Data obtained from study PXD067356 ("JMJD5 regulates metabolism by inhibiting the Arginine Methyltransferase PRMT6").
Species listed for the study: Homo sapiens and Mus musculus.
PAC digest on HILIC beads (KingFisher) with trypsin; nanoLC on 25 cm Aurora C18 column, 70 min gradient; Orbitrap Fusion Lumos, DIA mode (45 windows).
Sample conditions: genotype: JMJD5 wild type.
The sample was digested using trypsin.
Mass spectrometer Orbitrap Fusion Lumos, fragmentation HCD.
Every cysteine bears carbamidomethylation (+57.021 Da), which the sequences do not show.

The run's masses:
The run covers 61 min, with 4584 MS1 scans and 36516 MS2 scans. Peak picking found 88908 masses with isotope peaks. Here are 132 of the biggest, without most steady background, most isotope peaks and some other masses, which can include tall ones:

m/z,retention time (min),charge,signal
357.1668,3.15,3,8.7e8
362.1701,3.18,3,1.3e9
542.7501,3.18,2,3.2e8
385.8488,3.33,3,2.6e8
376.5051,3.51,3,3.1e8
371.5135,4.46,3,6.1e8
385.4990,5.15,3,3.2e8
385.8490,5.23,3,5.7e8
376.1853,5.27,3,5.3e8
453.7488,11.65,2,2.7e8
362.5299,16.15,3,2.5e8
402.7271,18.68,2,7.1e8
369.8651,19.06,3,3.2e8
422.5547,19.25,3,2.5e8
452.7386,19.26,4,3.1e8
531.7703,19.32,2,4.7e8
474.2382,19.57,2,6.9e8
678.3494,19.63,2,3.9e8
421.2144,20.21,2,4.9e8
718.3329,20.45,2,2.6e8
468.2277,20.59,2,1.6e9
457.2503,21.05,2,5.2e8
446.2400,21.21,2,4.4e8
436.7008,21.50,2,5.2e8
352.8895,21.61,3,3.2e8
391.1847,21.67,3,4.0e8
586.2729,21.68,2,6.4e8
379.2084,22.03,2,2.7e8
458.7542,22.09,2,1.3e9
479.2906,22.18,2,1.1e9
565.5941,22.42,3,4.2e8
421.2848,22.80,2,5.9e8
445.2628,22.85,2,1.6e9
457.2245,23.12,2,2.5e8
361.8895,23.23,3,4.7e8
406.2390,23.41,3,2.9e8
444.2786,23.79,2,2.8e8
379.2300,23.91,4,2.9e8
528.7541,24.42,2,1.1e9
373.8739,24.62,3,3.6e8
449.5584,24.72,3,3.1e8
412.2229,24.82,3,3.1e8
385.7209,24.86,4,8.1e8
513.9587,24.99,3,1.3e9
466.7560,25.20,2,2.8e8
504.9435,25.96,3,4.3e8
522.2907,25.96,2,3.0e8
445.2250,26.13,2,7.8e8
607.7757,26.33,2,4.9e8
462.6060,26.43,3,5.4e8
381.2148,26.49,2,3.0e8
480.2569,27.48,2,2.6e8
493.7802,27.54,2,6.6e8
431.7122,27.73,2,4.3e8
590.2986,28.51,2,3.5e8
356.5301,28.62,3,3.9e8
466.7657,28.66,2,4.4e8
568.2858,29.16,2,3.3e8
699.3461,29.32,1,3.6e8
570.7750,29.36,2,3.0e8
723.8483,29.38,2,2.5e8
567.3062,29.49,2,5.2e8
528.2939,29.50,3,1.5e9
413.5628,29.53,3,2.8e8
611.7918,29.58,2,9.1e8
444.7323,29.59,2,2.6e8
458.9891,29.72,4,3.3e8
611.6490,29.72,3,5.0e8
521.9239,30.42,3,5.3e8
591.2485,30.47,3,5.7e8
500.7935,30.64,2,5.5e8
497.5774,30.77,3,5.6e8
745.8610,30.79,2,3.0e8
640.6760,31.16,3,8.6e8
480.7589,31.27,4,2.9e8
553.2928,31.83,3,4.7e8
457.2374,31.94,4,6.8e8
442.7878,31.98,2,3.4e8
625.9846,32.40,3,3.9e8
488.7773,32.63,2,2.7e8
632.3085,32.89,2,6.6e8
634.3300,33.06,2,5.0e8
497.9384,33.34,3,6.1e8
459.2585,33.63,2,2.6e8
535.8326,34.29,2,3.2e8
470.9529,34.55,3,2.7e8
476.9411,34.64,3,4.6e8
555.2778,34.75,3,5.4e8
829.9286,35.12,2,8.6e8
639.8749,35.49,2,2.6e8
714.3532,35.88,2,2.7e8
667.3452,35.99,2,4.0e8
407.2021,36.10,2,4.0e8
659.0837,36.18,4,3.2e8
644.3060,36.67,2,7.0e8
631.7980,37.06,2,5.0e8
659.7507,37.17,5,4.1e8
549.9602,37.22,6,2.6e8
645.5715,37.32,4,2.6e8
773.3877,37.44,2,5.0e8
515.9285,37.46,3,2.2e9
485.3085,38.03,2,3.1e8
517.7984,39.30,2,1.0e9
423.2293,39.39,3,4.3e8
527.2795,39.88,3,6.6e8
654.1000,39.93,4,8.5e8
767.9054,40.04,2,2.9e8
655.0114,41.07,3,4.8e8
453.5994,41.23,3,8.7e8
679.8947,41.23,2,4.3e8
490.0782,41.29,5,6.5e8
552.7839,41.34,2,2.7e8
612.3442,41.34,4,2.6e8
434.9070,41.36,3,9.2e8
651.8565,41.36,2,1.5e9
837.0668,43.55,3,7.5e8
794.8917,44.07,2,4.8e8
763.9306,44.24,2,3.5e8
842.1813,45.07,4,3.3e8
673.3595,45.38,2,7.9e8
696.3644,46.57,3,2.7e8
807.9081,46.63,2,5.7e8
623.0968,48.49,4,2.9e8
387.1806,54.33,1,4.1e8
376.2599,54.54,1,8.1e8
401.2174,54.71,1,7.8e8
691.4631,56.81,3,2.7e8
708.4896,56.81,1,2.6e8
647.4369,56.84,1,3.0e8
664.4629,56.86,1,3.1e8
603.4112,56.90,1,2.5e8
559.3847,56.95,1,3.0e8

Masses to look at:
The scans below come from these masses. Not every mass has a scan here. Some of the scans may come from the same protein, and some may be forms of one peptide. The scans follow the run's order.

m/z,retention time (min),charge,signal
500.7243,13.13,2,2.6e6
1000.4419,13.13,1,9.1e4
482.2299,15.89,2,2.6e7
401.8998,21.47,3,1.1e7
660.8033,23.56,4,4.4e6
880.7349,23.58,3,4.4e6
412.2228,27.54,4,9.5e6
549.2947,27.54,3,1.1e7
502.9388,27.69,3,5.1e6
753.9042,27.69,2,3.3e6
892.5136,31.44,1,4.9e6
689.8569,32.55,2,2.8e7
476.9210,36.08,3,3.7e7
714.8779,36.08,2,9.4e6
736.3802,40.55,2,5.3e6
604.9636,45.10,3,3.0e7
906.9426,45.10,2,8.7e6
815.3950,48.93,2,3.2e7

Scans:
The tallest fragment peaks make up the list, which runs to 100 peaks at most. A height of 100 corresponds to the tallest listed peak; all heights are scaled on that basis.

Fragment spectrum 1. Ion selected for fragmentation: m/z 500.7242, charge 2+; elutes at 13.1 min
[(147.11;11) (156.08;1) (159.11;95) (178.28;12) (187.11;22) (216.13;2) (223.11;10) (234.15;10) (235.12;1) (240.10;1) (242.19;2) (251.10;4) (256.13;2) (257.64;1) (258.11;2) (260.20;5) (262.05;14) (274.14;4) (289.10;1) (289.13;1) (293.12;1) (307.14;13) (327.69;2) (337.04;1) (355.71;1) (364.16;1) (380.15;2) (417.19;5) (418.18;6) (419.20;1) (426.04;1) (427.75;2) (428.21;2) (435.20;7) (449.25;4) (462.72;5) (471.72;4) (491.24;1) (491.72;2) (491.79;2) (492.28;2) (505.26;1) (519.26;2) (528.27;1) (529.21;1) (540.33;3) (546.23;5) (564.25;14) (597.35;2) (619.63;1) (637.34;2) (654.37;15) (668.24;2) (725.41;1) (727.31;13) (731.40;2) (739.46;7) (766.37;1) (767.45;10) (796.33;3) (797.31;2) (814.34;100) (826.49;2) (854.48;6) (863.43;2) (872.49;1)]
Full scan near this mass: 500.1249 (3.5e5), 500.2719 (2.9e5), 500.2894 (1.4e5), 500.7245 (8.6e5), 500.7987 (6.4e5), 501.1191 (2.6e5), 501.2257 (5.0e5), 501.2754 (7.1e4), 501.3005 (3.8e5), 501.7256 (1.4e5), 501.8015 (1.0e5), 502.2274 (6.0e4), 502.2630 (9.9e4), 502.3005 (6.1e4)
First choice: SVSYEQCK
Probability correct: 99%
Peaks accounted for:
147.11 y1
159.11 a2
187.11 b2
223.11 internal-SY-CO
240.10 internal-EQ-H2O
251.10 internal-SY
256.13 b3-H2O
258.11 internal-EQ
274.14 b3
289.10 internal-QC
289.13 y2-H2O
293.12 internal-YE
307.14 y2
364.16 y5^2
380.15 internal-SYE
417.19 y3-H2O
418.18 y3-NH3
435.20 y3
491.72 precursor-H2O^2
546.23 y4-H2O
564.25 y4
727.31 y5
796.33 y6-H2O
797.31 y6-NH3
814.34 y6

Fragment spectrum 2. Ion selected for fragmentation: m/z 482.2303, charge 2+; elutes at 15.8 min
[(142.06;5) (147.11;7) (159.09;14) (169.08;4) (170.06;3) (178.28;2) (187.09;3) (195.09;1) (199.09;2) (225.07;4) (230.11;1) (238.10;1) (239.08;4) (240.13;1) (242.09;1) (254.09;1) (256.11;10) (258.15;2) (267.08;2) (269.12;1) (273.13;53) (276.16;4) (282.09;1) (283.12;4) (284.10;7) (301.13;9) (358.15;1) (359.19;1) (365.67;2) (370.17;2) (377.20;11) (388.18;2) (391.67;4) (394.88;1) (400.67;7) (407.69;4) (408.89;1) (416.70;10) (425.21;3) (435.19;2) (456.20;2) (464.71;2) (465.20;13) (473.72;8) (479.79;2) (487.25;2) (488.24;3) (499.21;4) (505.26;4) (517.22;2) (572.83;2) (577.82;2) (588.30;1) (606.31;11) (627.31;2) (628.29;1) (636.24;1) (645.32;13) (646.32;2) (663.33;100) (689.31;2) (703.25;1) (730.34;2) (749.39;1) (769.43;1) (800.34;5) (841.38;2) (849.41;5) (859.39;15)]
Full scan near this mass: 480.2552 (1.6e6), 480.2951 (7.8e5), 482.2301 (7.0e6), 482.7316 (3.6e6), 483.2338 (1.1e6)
First choice: NWGTQTEK
Probability correct: 99%
Peaks accounted for:
147.11 y1
159.09 imm W
230.11 internal-TQ
258.15 y2-H2O
273.13 a2
276.16 y2
283.12 b2-H2O
284.10 b2-NH3
301.13 b2
358.15 b3
359.19 y3-H2O
377.20 y3
388.18 internal-GTQT
416.70 y7-NH3^2
425.21 y7^2
473.72 precursor-NH3^2
487.25 y4-H2O
488.24 y4-NH3
505.26 y4
588.30 y5-H2O
606.31 y5
645.32 y6-H2O
663.33 y6
849.41 y7

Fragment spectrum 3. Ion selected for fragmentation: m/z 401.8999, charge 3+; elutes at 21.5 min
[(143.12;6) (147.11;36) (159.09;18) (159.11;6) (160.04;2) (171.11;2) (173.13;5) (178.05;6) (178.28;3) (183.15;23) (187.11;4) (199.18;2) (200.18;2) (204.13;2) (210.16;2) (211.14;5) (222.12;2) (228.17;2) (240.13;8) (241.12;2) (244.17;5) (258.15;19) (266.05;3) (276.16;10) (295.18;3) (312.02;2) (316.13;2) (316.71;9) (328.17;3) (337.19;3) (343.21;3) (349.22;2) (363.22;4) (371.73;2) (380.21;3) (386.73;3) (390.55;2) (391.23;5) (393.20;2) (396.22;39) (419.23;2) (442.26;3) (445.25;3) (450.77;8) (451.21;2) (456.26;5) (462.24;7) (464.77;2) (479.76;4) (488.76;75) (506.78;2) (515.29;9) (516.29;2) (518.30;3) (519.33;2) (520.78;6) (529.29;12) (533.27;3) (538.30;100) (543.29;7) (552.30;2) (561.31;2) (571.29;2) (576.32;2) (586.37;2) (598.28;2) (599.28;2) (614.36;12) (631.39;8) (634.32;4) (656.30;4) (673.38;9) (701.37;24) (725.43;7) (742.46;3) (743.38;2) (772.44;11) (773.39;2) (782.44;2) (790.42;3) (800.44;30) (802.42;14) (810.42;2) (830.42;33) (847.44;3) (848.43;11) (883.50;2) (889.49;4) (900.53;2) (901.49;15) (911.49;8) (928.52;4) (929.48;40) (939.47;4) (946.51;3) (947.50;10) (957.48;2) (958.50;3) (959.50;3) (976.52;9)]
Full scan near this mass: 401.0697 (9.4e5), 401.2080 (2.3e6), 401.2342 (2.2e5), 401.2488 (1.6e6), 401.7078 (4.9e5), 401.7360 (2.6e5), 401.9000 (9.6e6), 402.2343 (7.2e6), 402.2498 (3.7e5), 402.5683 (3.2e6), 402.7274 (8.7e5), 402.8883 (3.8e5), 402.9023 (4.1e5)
First choice: KVSVRTAWEK
Probability correct: 99%
Peaks accounted for:
147.11 y1
159.09 imm W
159.11 internal-VS-CO
187.11 internal-VS
200.18 a2
210.16 b2-H2O
211.14 b2-NH3
228.17 b2
258.15 y2-H2O
276.16 y2
316.13 internal-WE
343.21 internal-SVR
363.22 b7-NH3^2
371.73 b7^2
396.22 precursor-NH3^3
445.25 y7^2
456.26 b8-NH3^2
462.24 y3
464.77 b8^2
479.76 y8-H2O^2
488.76 y8^2
520.78 b9-NH3^2
529.29 b9^2
533.27 y4
538.30 y9^2
634.32 y5
725.43 b7-NH3
742.46 b7
773.39 y6-NH3
790.42 y6
889.49 y7
959.50 y8-NH3
976.52 y8

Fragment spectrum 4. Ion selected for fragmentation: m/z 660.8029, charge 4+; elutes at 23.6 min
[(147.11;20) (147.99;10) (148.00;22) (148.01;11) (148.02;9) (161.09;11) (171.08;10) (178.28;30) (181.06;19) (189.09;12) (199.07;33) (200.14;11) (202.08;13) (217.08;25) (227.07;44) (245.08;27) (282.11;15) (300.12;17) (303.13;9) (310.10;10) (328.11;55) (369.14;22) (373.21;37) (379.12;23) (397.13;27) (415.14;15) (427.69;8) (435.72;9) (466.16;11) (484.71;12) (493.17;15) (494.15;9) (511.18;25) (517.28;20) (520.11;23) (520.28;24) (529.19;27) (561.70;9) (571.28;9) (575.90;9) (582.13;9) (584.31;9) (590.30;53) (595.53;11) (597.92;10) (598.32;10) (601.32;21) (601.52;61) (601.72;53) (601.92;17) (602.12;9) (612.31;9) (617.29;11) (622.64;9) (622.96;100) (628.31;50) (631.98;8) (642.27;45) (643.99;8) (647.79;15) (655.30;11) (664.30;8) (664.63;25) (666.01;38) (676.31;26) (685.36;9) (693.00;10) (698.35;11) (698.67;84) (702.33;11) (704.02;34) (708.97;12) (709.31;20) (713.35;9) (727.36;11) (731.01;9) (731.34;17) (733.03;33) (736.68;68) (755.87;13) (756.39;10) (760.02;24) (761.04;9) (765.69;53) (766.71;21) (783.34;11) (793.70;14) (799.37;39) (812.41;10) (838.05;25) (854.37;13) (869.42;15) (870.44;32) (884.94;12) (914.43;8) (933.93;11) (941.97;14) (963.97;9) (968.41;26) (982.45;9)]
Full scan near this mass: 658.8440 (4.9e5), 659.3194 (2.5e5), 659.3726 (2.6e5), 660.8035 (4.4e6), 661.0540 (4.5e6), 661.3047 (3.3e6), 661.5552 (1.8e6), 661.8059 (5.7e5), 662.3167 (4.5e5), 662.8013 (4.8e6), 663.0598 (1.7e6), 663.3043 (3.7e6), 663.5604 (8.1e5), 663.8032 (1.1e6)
First choice: EDTSNINPRQTETSVNASRS(+79.97)PEK
Probability correct: 90%
Alternative assignments: EDTSNINPRQTETSVNAS(+79.97)RSPEK [5%]
Same sequence; the site is what is uncertain.
Peaks accounted for (best match):
147.11 y1
217.08 a2
227.07 b2-H2O
245.08 b2
303.13 internal-TSN
328.11 b3-H2O
373.21 y3
415.14 b4-H2O
427.69 y7^2
435.72 y8-H3PO4^2
484.71 y8^2
529.19 b5-H2O
612.31 internal-PRQTE
622.96 y16^3
642.27 b6-H2O
685.36 y6-H3PO4
698.67 y18^3
713.35 internal-PRQTET
736.68 y19^3
756.39 y7-H3PO4
765.69 y20^3
783.34 y6
799.37 y21^3
854.37 y7
870.44 y8-H3PO4
884.94 y16-H3PO4^2
933.93 y16^2
941.97 y17-H3PO4^2
968.41 y8

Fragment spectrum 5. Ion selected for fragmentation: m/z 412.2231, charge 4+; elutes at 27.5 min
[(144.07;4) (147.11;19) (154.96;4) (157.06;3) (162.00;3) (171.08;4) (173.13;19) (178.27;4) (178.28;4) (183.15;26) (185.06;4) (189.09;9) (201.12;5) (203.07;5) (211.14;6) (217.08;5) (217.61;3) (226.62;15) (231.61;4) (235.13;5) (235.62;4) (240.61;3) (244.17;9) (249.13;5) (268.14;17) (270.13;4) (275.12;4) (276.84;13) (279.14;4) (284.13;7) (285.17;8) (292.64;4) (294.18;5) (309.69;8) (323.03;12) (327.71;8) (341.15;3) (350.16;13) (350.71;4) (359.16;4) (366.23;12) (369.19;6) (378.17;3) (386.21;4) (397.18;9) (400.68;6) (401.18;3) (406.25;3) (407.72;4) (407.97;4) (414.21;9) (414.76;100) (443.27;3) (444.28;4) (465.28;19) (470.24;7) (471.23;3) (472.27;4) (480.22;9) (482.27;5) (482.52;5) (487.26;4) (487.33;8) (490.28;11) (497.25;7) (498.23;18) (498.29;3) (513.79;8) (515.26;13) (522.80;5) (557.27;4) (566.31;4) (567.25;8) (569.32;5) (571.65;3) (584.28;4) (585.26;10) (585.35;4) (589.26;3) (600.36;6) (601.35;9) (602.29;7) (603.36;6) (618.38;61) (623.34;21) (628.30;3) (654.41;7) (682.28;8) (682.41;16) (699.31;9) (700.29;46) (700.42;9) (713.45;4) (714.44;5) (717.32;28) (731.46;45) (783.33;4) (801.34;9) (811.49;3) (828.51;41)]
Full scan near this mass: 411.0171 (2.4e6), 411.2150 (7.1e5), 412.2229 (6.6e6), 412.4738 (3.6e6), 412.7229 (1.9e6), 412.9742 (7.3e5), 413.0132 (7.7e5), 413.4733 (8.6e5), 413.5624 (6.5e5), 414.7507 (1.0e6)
First choice: QRETSDTPIMRALK
Probability correct: 99%
Peaks accounted for:
147.11 y1
171.08 internal-TS-H2O
183.15 internal-PI-CO
185.06 internal-SD-H2O
189.09 internal-TS
203.07 internal-SD
211.14 internal-PI
217.08 internal-DT
249.13 b4-H2O^2
268.14 b2-NH3
276.84 y7^3
285.17 b2
292.64 b5-H2O^2
309.69 y5^2
350.16 b6-H2O^2
359.16 b6^2
366.23 y6^2
386.21 a3
397.18 b3-NH3
400.68 b7-H2O^2
401.18 b7-NH3^2
406.25 y7-NH3^2
407.72 precursor-H2O^4
407.97 precursor-NH3^4
414.21 b3
414.76 y7^2
465.28 y8^2
472.27 internal-IMRA
487.26 a4
487.33 y4
497.25 b4-H2O
498.23 b4-NH3
498.29 internal-PIMR
513.79 y9-H2O^2
515.26 b4
522.80 y9^2
566.31 y10^2
569.32 internal-PIMRA
584.28 b5-H2O
585.26 b5-NH3
601.35 y5-NH3
602.29 b5
618.38 y5
682.41 internal-PIMRAL
699.31 b6-H2O
700.29 b6-NH3
714.44 y6-NH3
717.32 b6
731.46 y6
801.34 b7-NH3
811.49 y7-NH3
828.51 y7

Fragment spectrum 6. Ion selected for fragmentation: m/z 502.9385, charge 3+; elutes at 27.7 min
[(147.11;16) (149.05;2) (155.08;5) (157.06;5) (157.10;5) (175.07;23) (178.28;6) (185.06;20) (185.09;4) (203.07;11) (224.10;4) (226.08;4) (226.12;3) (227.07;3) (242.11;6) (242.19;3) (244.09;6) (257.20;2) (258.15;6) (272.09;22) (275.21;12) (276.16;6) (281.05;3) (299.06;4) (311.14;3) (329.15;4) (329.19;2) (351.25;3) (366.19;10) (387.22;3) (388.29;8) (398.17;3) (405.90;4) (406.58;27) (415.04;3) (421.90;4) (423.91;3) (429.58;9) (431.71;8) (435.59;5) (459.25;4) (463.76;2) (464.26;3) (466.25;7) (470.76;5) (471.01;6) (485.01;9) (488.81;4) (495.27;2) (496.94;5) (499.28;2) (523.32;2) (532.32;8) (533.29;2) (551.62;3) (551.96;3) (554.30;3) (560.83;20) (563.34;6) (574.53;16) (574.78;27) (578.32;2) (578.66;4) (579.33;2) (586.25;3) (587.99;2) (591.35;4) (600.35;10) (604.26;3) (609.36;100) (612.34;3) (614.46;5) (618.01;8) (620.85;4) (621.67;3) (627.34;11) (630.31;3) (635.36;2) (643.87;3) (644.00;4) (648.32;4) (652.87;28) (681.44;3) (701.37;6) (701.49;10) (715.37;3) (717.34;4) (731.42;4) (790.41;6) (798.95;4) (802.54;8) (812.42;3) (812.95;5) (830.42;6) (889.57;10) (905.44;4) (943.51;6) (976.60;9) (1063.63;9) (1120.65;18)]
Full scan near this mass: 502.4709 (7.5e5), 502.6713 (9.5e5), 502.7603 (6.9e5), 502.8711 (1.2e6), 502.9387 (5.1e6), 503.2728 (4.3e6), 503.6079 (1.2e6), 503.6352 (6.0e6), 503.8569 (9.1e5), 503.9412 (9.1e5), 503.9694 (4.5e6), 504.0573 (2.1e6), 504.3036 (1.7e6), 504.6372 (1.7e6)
First choice: DSSPGSSSTSLLIKK
Probability correct: 99%
Peaks accounted for:
147.11 y1
155.08 internal-PG
157.10 internal-SP-CO
175.07 a2
185.06 b2-H2O
185.09 internal-SP
203.07 b2
224.10 internal-SPG-H2O
242.11 internal-SPG
242.19 internal-IK
257.20 y2-H2O
272.09 b3-H2O
275.21 y2
329.15 internal-SSPG
351.25 y6^2
388.29 y3
406.58 y12^3
435.59 y13^3
488.81 y9^2
496.94 precursor-H2O^3
523.32 y10-H2O^2
532.32 y10^2
560.83 y11^2
600.35 y12-H2O^2
609.36 y12^2
614.46 y5
643.87 y13-H2O^2
652.87 y13^2
701.49 y6
802.54 y7
889.57 y8
976.60 y9
1063.63 y10
1120.65 y11

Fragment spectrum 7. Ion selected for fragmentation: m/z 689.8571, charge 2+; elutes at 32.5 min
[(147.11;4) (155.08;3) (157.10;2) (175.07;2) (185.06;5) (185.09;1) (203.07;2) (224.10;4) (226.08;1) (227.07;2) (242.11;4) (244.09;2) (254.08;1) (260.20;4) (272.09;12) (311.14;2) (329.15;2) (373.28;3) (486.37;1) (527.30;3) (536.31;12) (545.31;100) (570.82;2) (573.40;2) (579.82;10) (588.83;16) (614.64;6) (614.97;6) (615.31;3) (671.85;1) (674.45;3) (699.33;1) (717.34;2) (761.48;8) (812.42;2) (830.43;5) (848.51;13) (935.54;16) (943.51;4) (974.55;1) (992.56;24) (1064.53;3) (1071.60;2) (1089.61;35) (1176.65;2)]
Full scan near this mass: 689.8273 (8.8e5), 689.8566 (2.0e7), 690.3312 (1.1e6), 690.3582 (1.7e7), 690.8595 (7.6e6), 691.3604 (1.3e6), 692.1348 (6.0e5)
Compared with scan 6, the neutral mass is about 128.09 Da lighter. The peaks in common include scan 6's b2 and y1. Shifted by that mass: scan 6's y3 to 260.20 (y2 here), y5 to 486.37 (y4 here), y6 to 573.40 (y5 here), y7 to 674.45 (y6 here), y8 to 761.48 (y7 here).
First choice: DSSPGSSSTSLLIK
Probability correct: 99%
Peaks accounted for:
147.11 y1
155.08 internal-PG
157.10 internal-SP-CO
175.07 a2
185.06 b2-H2O
185.09 internal-SP
203.07 b2
224.10 internal-SPG-H2O
242.11 internal-SPG
260.20 y2
272.09 b3-H2O
329.15 internal-SSPG
373.28 y3
486.37 y4
536.31 y11-H2O^2
545.31 y11^2
573.40 y5
579.82 y12-H2O^2
588.83 y12^2
674.45 y6
761.48 y7
848.51 y8
935.54 y9
974.55 y10-H2O
992.56 y10
1071.60 y11-H2O
1089.61 y11
1176.65 y12

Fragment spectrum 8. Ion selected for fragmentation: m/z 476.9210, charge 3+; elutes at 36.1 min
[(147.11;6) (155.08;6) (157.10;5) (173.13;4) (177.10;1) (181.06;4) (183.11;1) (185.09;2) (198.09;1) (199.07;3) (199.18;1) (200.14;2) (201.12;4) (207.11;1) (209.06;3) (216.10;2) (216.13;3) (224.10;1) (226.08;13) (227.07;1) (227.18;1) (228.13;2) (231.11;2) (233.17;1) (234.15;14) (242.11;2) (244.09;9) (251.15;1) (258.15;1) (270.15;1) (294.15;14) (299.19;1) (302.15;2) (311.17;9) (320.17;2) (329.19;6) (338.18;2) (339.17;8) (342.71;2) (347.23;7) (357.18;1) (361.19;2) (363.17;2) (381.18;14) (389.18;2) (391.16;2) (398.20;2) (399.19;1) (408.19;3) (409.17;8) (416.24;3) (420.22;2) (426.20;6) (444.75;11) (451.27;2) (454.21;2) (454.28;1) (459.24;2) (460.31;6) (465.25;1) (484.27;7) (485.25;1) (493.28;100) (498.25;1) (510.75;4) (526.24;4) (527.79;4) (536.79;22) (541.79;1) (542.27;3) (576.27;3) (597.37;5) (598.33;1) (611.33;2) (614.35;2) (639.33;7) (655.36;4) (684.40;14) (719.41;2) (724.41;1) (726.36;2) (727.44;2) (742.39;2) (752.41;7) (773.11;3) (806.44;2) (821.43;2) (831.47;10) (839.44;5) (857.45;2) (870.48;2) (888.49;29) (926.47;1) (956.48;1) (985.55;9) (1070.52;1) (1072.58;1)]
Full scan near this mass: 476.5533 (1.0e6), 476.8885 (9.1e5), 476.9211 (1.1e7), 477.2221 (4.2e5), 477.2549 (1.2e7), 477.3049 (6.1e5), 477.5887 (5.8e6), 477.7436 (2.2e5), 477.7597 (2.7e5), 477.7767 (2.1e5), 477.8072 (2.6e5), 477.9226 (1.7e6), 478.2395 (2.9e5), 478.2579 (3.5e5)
First choice: ENLSPGFSHLLSK
Probability correct: 99%
Peaks accounted for:
147.11 y1
155.08 internal-PG
157.10 internal-SP-CO
173.13 internal-LS-CO
183.11 internal-LS-H2O
185.09 internal-SP
199.18 internal-LL-CO
200.14 internal-NL-CO
201.12 internal-LS
216.10 a2
216.13 y2-H2O
224.10 internal-SPG-H2O
226.08 b2-H2O
227.07 b2-NH3
227.18 internal-LL
228.13 internal-NL
234.15 y2
242.11 internal-SPG
244.09 b2
251.15 internal-HL
299.19 y5^2
302.15 internal-PGF
338.18 internal-SHL
339.17 b3-H2O
342.71 y6^2
347.23 y3
357.18 b3
389.18 internal-SPGF
416.24 y7^2
426.20 b4-H2O
444.75 y8^2
451.27 internal-SHLL
460.31 y4
484.27 y9-H2O^2
485.25 internal-FSHL
493.28 y9^2
526.24 internal-PGFSH
527.79 y10-H2O^2
536.79 y10^2
597.37 y5
639.33 internal-PGFSHL
684.40 y6
831.47 y7
870.48 y8-H2O
888.49 y8
985.55 y9
1072.58 y10

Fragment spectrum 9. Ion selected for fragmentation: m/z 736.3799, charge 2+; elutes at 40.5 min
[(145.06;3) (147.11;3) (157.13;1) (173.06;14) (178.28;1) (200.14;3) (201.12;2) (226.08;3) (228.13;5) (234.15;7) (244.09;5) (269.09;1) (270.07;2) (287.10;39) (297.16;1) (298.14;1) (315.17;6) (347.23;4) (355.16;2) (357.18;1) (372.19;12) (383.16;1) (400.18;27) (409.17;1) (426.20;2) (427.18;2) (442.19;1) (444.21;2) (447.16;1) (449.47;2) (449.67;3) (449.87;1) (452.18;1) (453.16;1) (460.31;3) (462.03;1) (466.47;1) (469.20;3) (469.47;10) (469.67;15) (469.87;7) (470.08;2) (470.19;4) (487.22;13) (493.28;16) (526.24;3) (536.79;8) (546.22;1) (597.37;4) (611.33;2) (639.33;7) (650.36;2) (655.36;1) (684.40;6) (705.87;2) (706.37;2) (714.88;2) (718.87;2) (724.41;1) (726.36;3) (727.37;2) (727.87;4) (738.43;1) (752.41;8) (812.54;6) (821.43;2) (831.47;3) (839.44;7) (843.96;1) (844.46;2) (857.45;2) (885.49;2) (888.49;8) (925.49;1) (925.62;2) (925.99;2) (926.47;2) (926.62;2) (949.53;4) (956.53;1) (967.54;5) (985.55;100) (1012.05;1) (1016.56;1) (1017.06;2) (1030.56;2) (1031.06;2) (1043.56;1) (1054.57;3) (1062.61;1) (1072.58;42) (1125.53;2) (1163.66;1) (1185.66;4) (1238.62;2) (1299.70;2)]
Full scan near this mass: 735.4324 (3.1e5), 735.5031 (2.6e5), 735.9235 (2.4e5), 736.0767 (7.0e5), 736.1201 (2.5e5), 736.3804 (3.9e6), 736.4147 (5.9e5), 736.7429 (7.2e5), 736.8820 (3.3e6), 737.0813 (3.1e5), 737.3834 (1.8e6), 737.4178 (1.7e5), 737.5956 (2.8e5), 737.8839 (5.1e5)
Compared with scan 8, this peptide measures about 43.00 Da heavier. The peaks in common include scan 8's y5, y6, y7, y8, y9, y9^2, y10 and y10^2. Shifted by that mass: scan 8's b2 to 287.10, b3 to 400.18.
First choice: (+43.01)-ENLSPGFSHLLSK
Probability correct: 90%
Peaks accounted for:
145.06 a1
147.11 y1
173.06 b1
200.14 internal-NL-CO
201.12 internal-LS
228.13 internal-NL
234.15 y2
269.09 b2-H2O
270.07 b2-NH3
287.10 b2
297.16 internal-NLS-H2O
315.17 internal-NLS
347.23 y3
372.19 a3
383.16 b3-NH3
400.18 b3
460.31 y4
469.20 b4-H2O
470.19 b4-NH3
487.22 b4
493.28 y9^2
526.24 internal-PGFSH
536.79 y10^2
597.37 y5
639.33 internal-PGFSHL
650.36 y12^2
684.40 y6
727.37 precursor-H2O^2
727.87 precursor-NH3^2
831.47 y7
888.49 y8
967.54 y9-H2O
985.55 y9
1054.57 y10-H2O
1072.58 y10
1125.53 b10
1185.66 y11
1238.62 b11
1299.70 y12

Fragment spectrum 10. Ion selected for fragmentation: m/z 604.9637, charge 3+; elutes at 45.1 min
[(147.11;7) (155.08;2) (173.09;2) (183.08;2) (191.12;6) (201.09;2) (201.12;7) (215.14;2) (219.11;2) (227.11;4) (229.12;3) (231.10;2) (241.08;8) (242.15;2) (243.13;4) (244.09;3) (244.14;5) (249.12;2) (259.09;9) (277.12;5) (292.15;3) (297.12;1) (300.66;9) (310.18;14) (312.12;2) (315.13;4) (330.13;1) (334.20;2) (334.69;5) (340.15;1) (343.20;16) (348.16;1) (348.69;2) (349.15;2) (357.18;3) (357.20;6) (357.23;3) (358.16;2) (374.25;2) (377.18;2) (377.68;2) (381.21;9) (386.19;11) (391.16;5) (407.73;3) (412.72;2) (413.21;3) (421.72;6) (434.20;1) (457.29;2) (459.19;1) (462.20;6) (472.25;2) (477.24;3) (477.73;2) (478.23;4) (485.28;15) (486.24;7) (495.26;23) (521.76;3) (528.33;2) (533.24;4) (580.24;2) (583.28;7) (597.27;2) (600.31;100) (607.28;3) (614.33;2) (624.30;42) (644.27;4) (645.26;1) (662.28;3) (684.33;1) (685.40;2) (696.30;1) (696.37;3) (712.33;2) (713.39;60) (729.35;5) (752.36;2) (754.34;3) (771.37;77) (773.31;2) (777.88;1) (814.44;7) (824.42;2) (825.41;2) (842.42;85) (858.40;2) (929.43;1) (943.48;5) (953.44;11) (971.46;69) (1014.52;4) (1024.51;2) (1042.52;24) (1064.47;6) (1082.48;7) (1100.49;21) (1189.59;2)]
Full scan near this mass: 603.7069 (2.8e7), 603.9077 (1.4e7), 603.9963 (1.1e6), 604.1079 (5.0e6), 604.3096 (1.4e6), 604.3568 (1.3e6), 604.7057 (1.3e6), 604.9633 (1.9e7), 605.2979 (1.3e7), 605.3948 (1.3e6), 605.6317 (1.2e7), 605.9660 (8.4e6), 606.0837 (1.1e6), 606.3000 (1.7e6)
First choice: SRLQDLEEAFENAYK
Probability correct: 99%
Peaks accounted for:
147.11 y1
173.09 internal-EA-CO
183.08 internal-EA-H2O
191.12 internal-AF-CO
201.09 internal-EA
201.12 internal-DL-CO
215.14 internal-LE-CO
219.11 internal-AF
227.11 b2-NH3
229.12 internal-DL
231.10 internal-EE-CO
241.08 internal-EE-H2O
242.15 internal-LQ
243.13 internal-LE
244.09 internal-QD
244.14 b2
249.12 internal-FE-CO
259.09 internal-EE
277.12 internal-FE
292.15 b5-NH3^2
297.12 internal-ENA-H2O
300.66 b5^2
310.18 y2
312.12 internal-EEA-H2O
315.13 internal-ENA
330.13 internal-EEA
340.15 internal-DLE-H2O
348.16 internal-EAF
348.69 b6-NH3^2
349.15 internal-NAY
357.18 internal-LQD
357.20 b6^2
357.23 b3
358.16 internal-DLE
377.18 y6-H2O^2
377.68 y6-NH3^2
381.21 y3
386.19 y6^2
391.16 internal-FEN
412.72 b7-H2O^2
413.21 b7-NH3^2
421.72 b7^2
457.29 a4
462.20 internal-AFEN
477.24 b8-H2O^2
477.73 b8-NH3^2
478.23 y4-NH3
485.28 b4
486.24 b8^2
495.26 y4
521.76 b9^2
583.28 b5-NH3
600.31 b5
607.28 y5-NH3
624.30 y5
685.40 a6
696.37 b6-NH3
713.39 b6
752.36 b13^2
754.34 y6-NH3
771.37 y6
825.41 b7-NH3
953.44 y8-H2O
1014.52 a9
1024.51 b9-H2O
1042.52 b9
1082.48 y9-H2O
1100.49 y9
1189.59 b10

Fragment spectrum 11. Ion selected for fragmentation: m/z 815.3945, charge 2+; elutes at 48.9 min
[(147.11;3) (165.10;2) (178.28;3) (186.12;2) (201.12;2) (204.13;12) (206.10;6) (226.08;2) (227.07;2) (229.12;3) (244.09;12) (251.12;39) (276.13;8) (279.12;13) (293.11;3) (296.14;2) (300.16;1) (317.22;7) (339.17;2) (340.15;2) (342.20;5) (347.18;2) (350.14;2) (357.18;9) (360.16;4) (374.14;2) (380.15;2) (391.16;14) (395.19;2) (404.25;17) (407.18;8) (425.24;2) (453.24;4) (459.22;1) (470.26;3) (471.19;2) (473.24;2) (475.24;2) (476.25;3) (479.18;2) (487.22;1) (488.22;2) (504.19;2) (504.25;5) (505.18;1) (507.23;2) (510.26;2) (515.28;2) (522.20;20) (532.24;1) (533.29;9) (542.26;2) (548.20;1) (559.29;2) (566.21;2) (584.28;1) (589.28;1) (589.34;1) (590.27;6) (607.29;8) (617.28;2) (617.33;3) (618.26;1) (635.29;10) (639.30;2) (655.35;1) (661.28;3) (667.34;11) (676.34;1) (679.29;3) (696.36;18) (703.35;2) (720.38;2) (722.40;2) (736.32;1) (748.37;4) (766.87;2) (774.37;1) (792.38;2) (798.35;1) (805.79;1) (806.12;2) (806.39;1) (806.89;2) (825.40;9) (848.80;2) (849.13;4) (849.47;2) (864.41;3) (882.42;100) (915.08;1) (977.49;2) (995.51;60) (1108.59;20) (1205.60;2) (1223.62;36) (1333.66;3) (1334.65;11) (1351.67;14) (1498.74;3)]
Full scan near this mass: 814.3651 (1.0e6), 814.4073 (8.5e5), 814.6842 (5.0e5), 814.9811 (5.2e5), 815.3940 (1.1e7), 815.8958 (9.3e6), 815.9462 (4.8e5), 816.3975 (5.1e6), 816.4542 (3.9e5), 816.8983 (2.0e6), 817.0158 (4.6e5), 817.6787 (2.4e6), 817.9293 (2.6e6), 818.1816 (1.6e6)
First choice: MFQDLLGEYESLGK
Probability correct: 99%
Peaks accounted for:
147.11 y1
186.12 y2-H2O
201.12 internal-SL
204.13 y2
229.12 internal-DL
244.09 internal-QD
251.12 a2
276.13 internal-FQ
279.12 b2
293.11 internal-EY
300.16 internal-LGE
317.22 y3
342.20 internal-DLL
350.14 internal-GEY
357.18 internal-QDL
380.15 internal-YES
391.16 internal-FQD
404.25 y4
407.18 b3
470.26 internal-QDLL
479.18 internal-GEYE
504.19 b4-H2O
504.25 internal-FQDL
505.18 b4-NH3
515.28 y5-H2O
522.20 b4
533.29 y5
607.29 a5
617.28 b5-H2O
618.26 b5-NH3
635.29 b5
667.34 y12-H2O^2
676.34 y12^2
696.36 y6
720.38 a6
748.37 b6
806.39 precursor-H2O^2
806.89 precursor-NH3^2
825.40 y7
864.41 y8-H2O
882.42 y8
977.49 y9-H2O
995.51 y9
1108.59 y10
1205.60 y11-H2O
1223.62 y11
1333.66 y12-H2O
1334.65 y12-NH3
1351.67 y12
1498.74 y13

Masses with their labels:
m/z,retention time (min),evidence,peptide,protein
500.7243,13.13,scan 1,SVSYEQCK,MPHOSPH9
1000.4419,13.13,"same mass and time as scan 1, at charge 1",SVSYEQCK,MPHOSPH9
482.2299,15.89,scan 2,NWGTQTEK,MPHOSPH9
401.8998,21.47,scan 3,KVSVRTAWEK,MPHOSPH9
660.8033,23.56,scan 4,EDTSNINPRQTETSVNASRS(+79.97)PEK (site uncertain),MPHOSPH9
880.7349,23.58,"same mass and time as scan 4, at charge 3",EDTSNINPRQTETSVNASRS(+79.97)PEK (site uncertain),MPHOSPH9
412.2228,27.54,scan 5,QRETSDTPIMRALK,MPHOSPH9
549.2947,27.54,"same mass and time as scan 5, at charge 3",QRETSDTPIMRALK,MPHOSPH9
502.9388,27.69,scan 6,DSSPGSSSTSLLIKK,MPHOSPH9
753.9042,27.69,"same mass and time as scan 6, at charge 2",DSSPGSSSTSLLIKK,MPHOSPH9
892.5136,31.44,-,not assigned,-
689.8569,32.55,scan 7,DSSPGSSSTSLLIK,MPHOSPH9
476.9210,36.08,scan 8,ENLSPGFSHLLSK,MPHOSPH9
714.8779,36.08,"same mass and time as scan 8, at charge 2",ENLSPGFSHLLSK,MPHOSPH9
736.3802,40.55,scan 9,(+43.01)-ENLSPGFSHLLSK,MPHOSPH9
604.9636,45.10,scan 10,SRLQDLEEAFENAYK,MPHOSPH9
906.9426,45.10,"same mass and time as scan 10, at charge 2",SRLQDLEEAFENAYK,MPHOSPH9
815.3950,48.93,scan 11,MFQDLLGEYESLGK,MPHOSPH9

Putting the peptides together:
- Scans 1, 2, 3, 4, 5, 6, 7, 8, 9, 10 and 11: 10 peptides of M-phase phosphoprotein 9 (MPHOSPH9, Q99550). These scans cover residues 715-729, 744-757, 872-900, 910-940, 991-1003, 1072-1081 and 1084-1091 of its 1183 residues.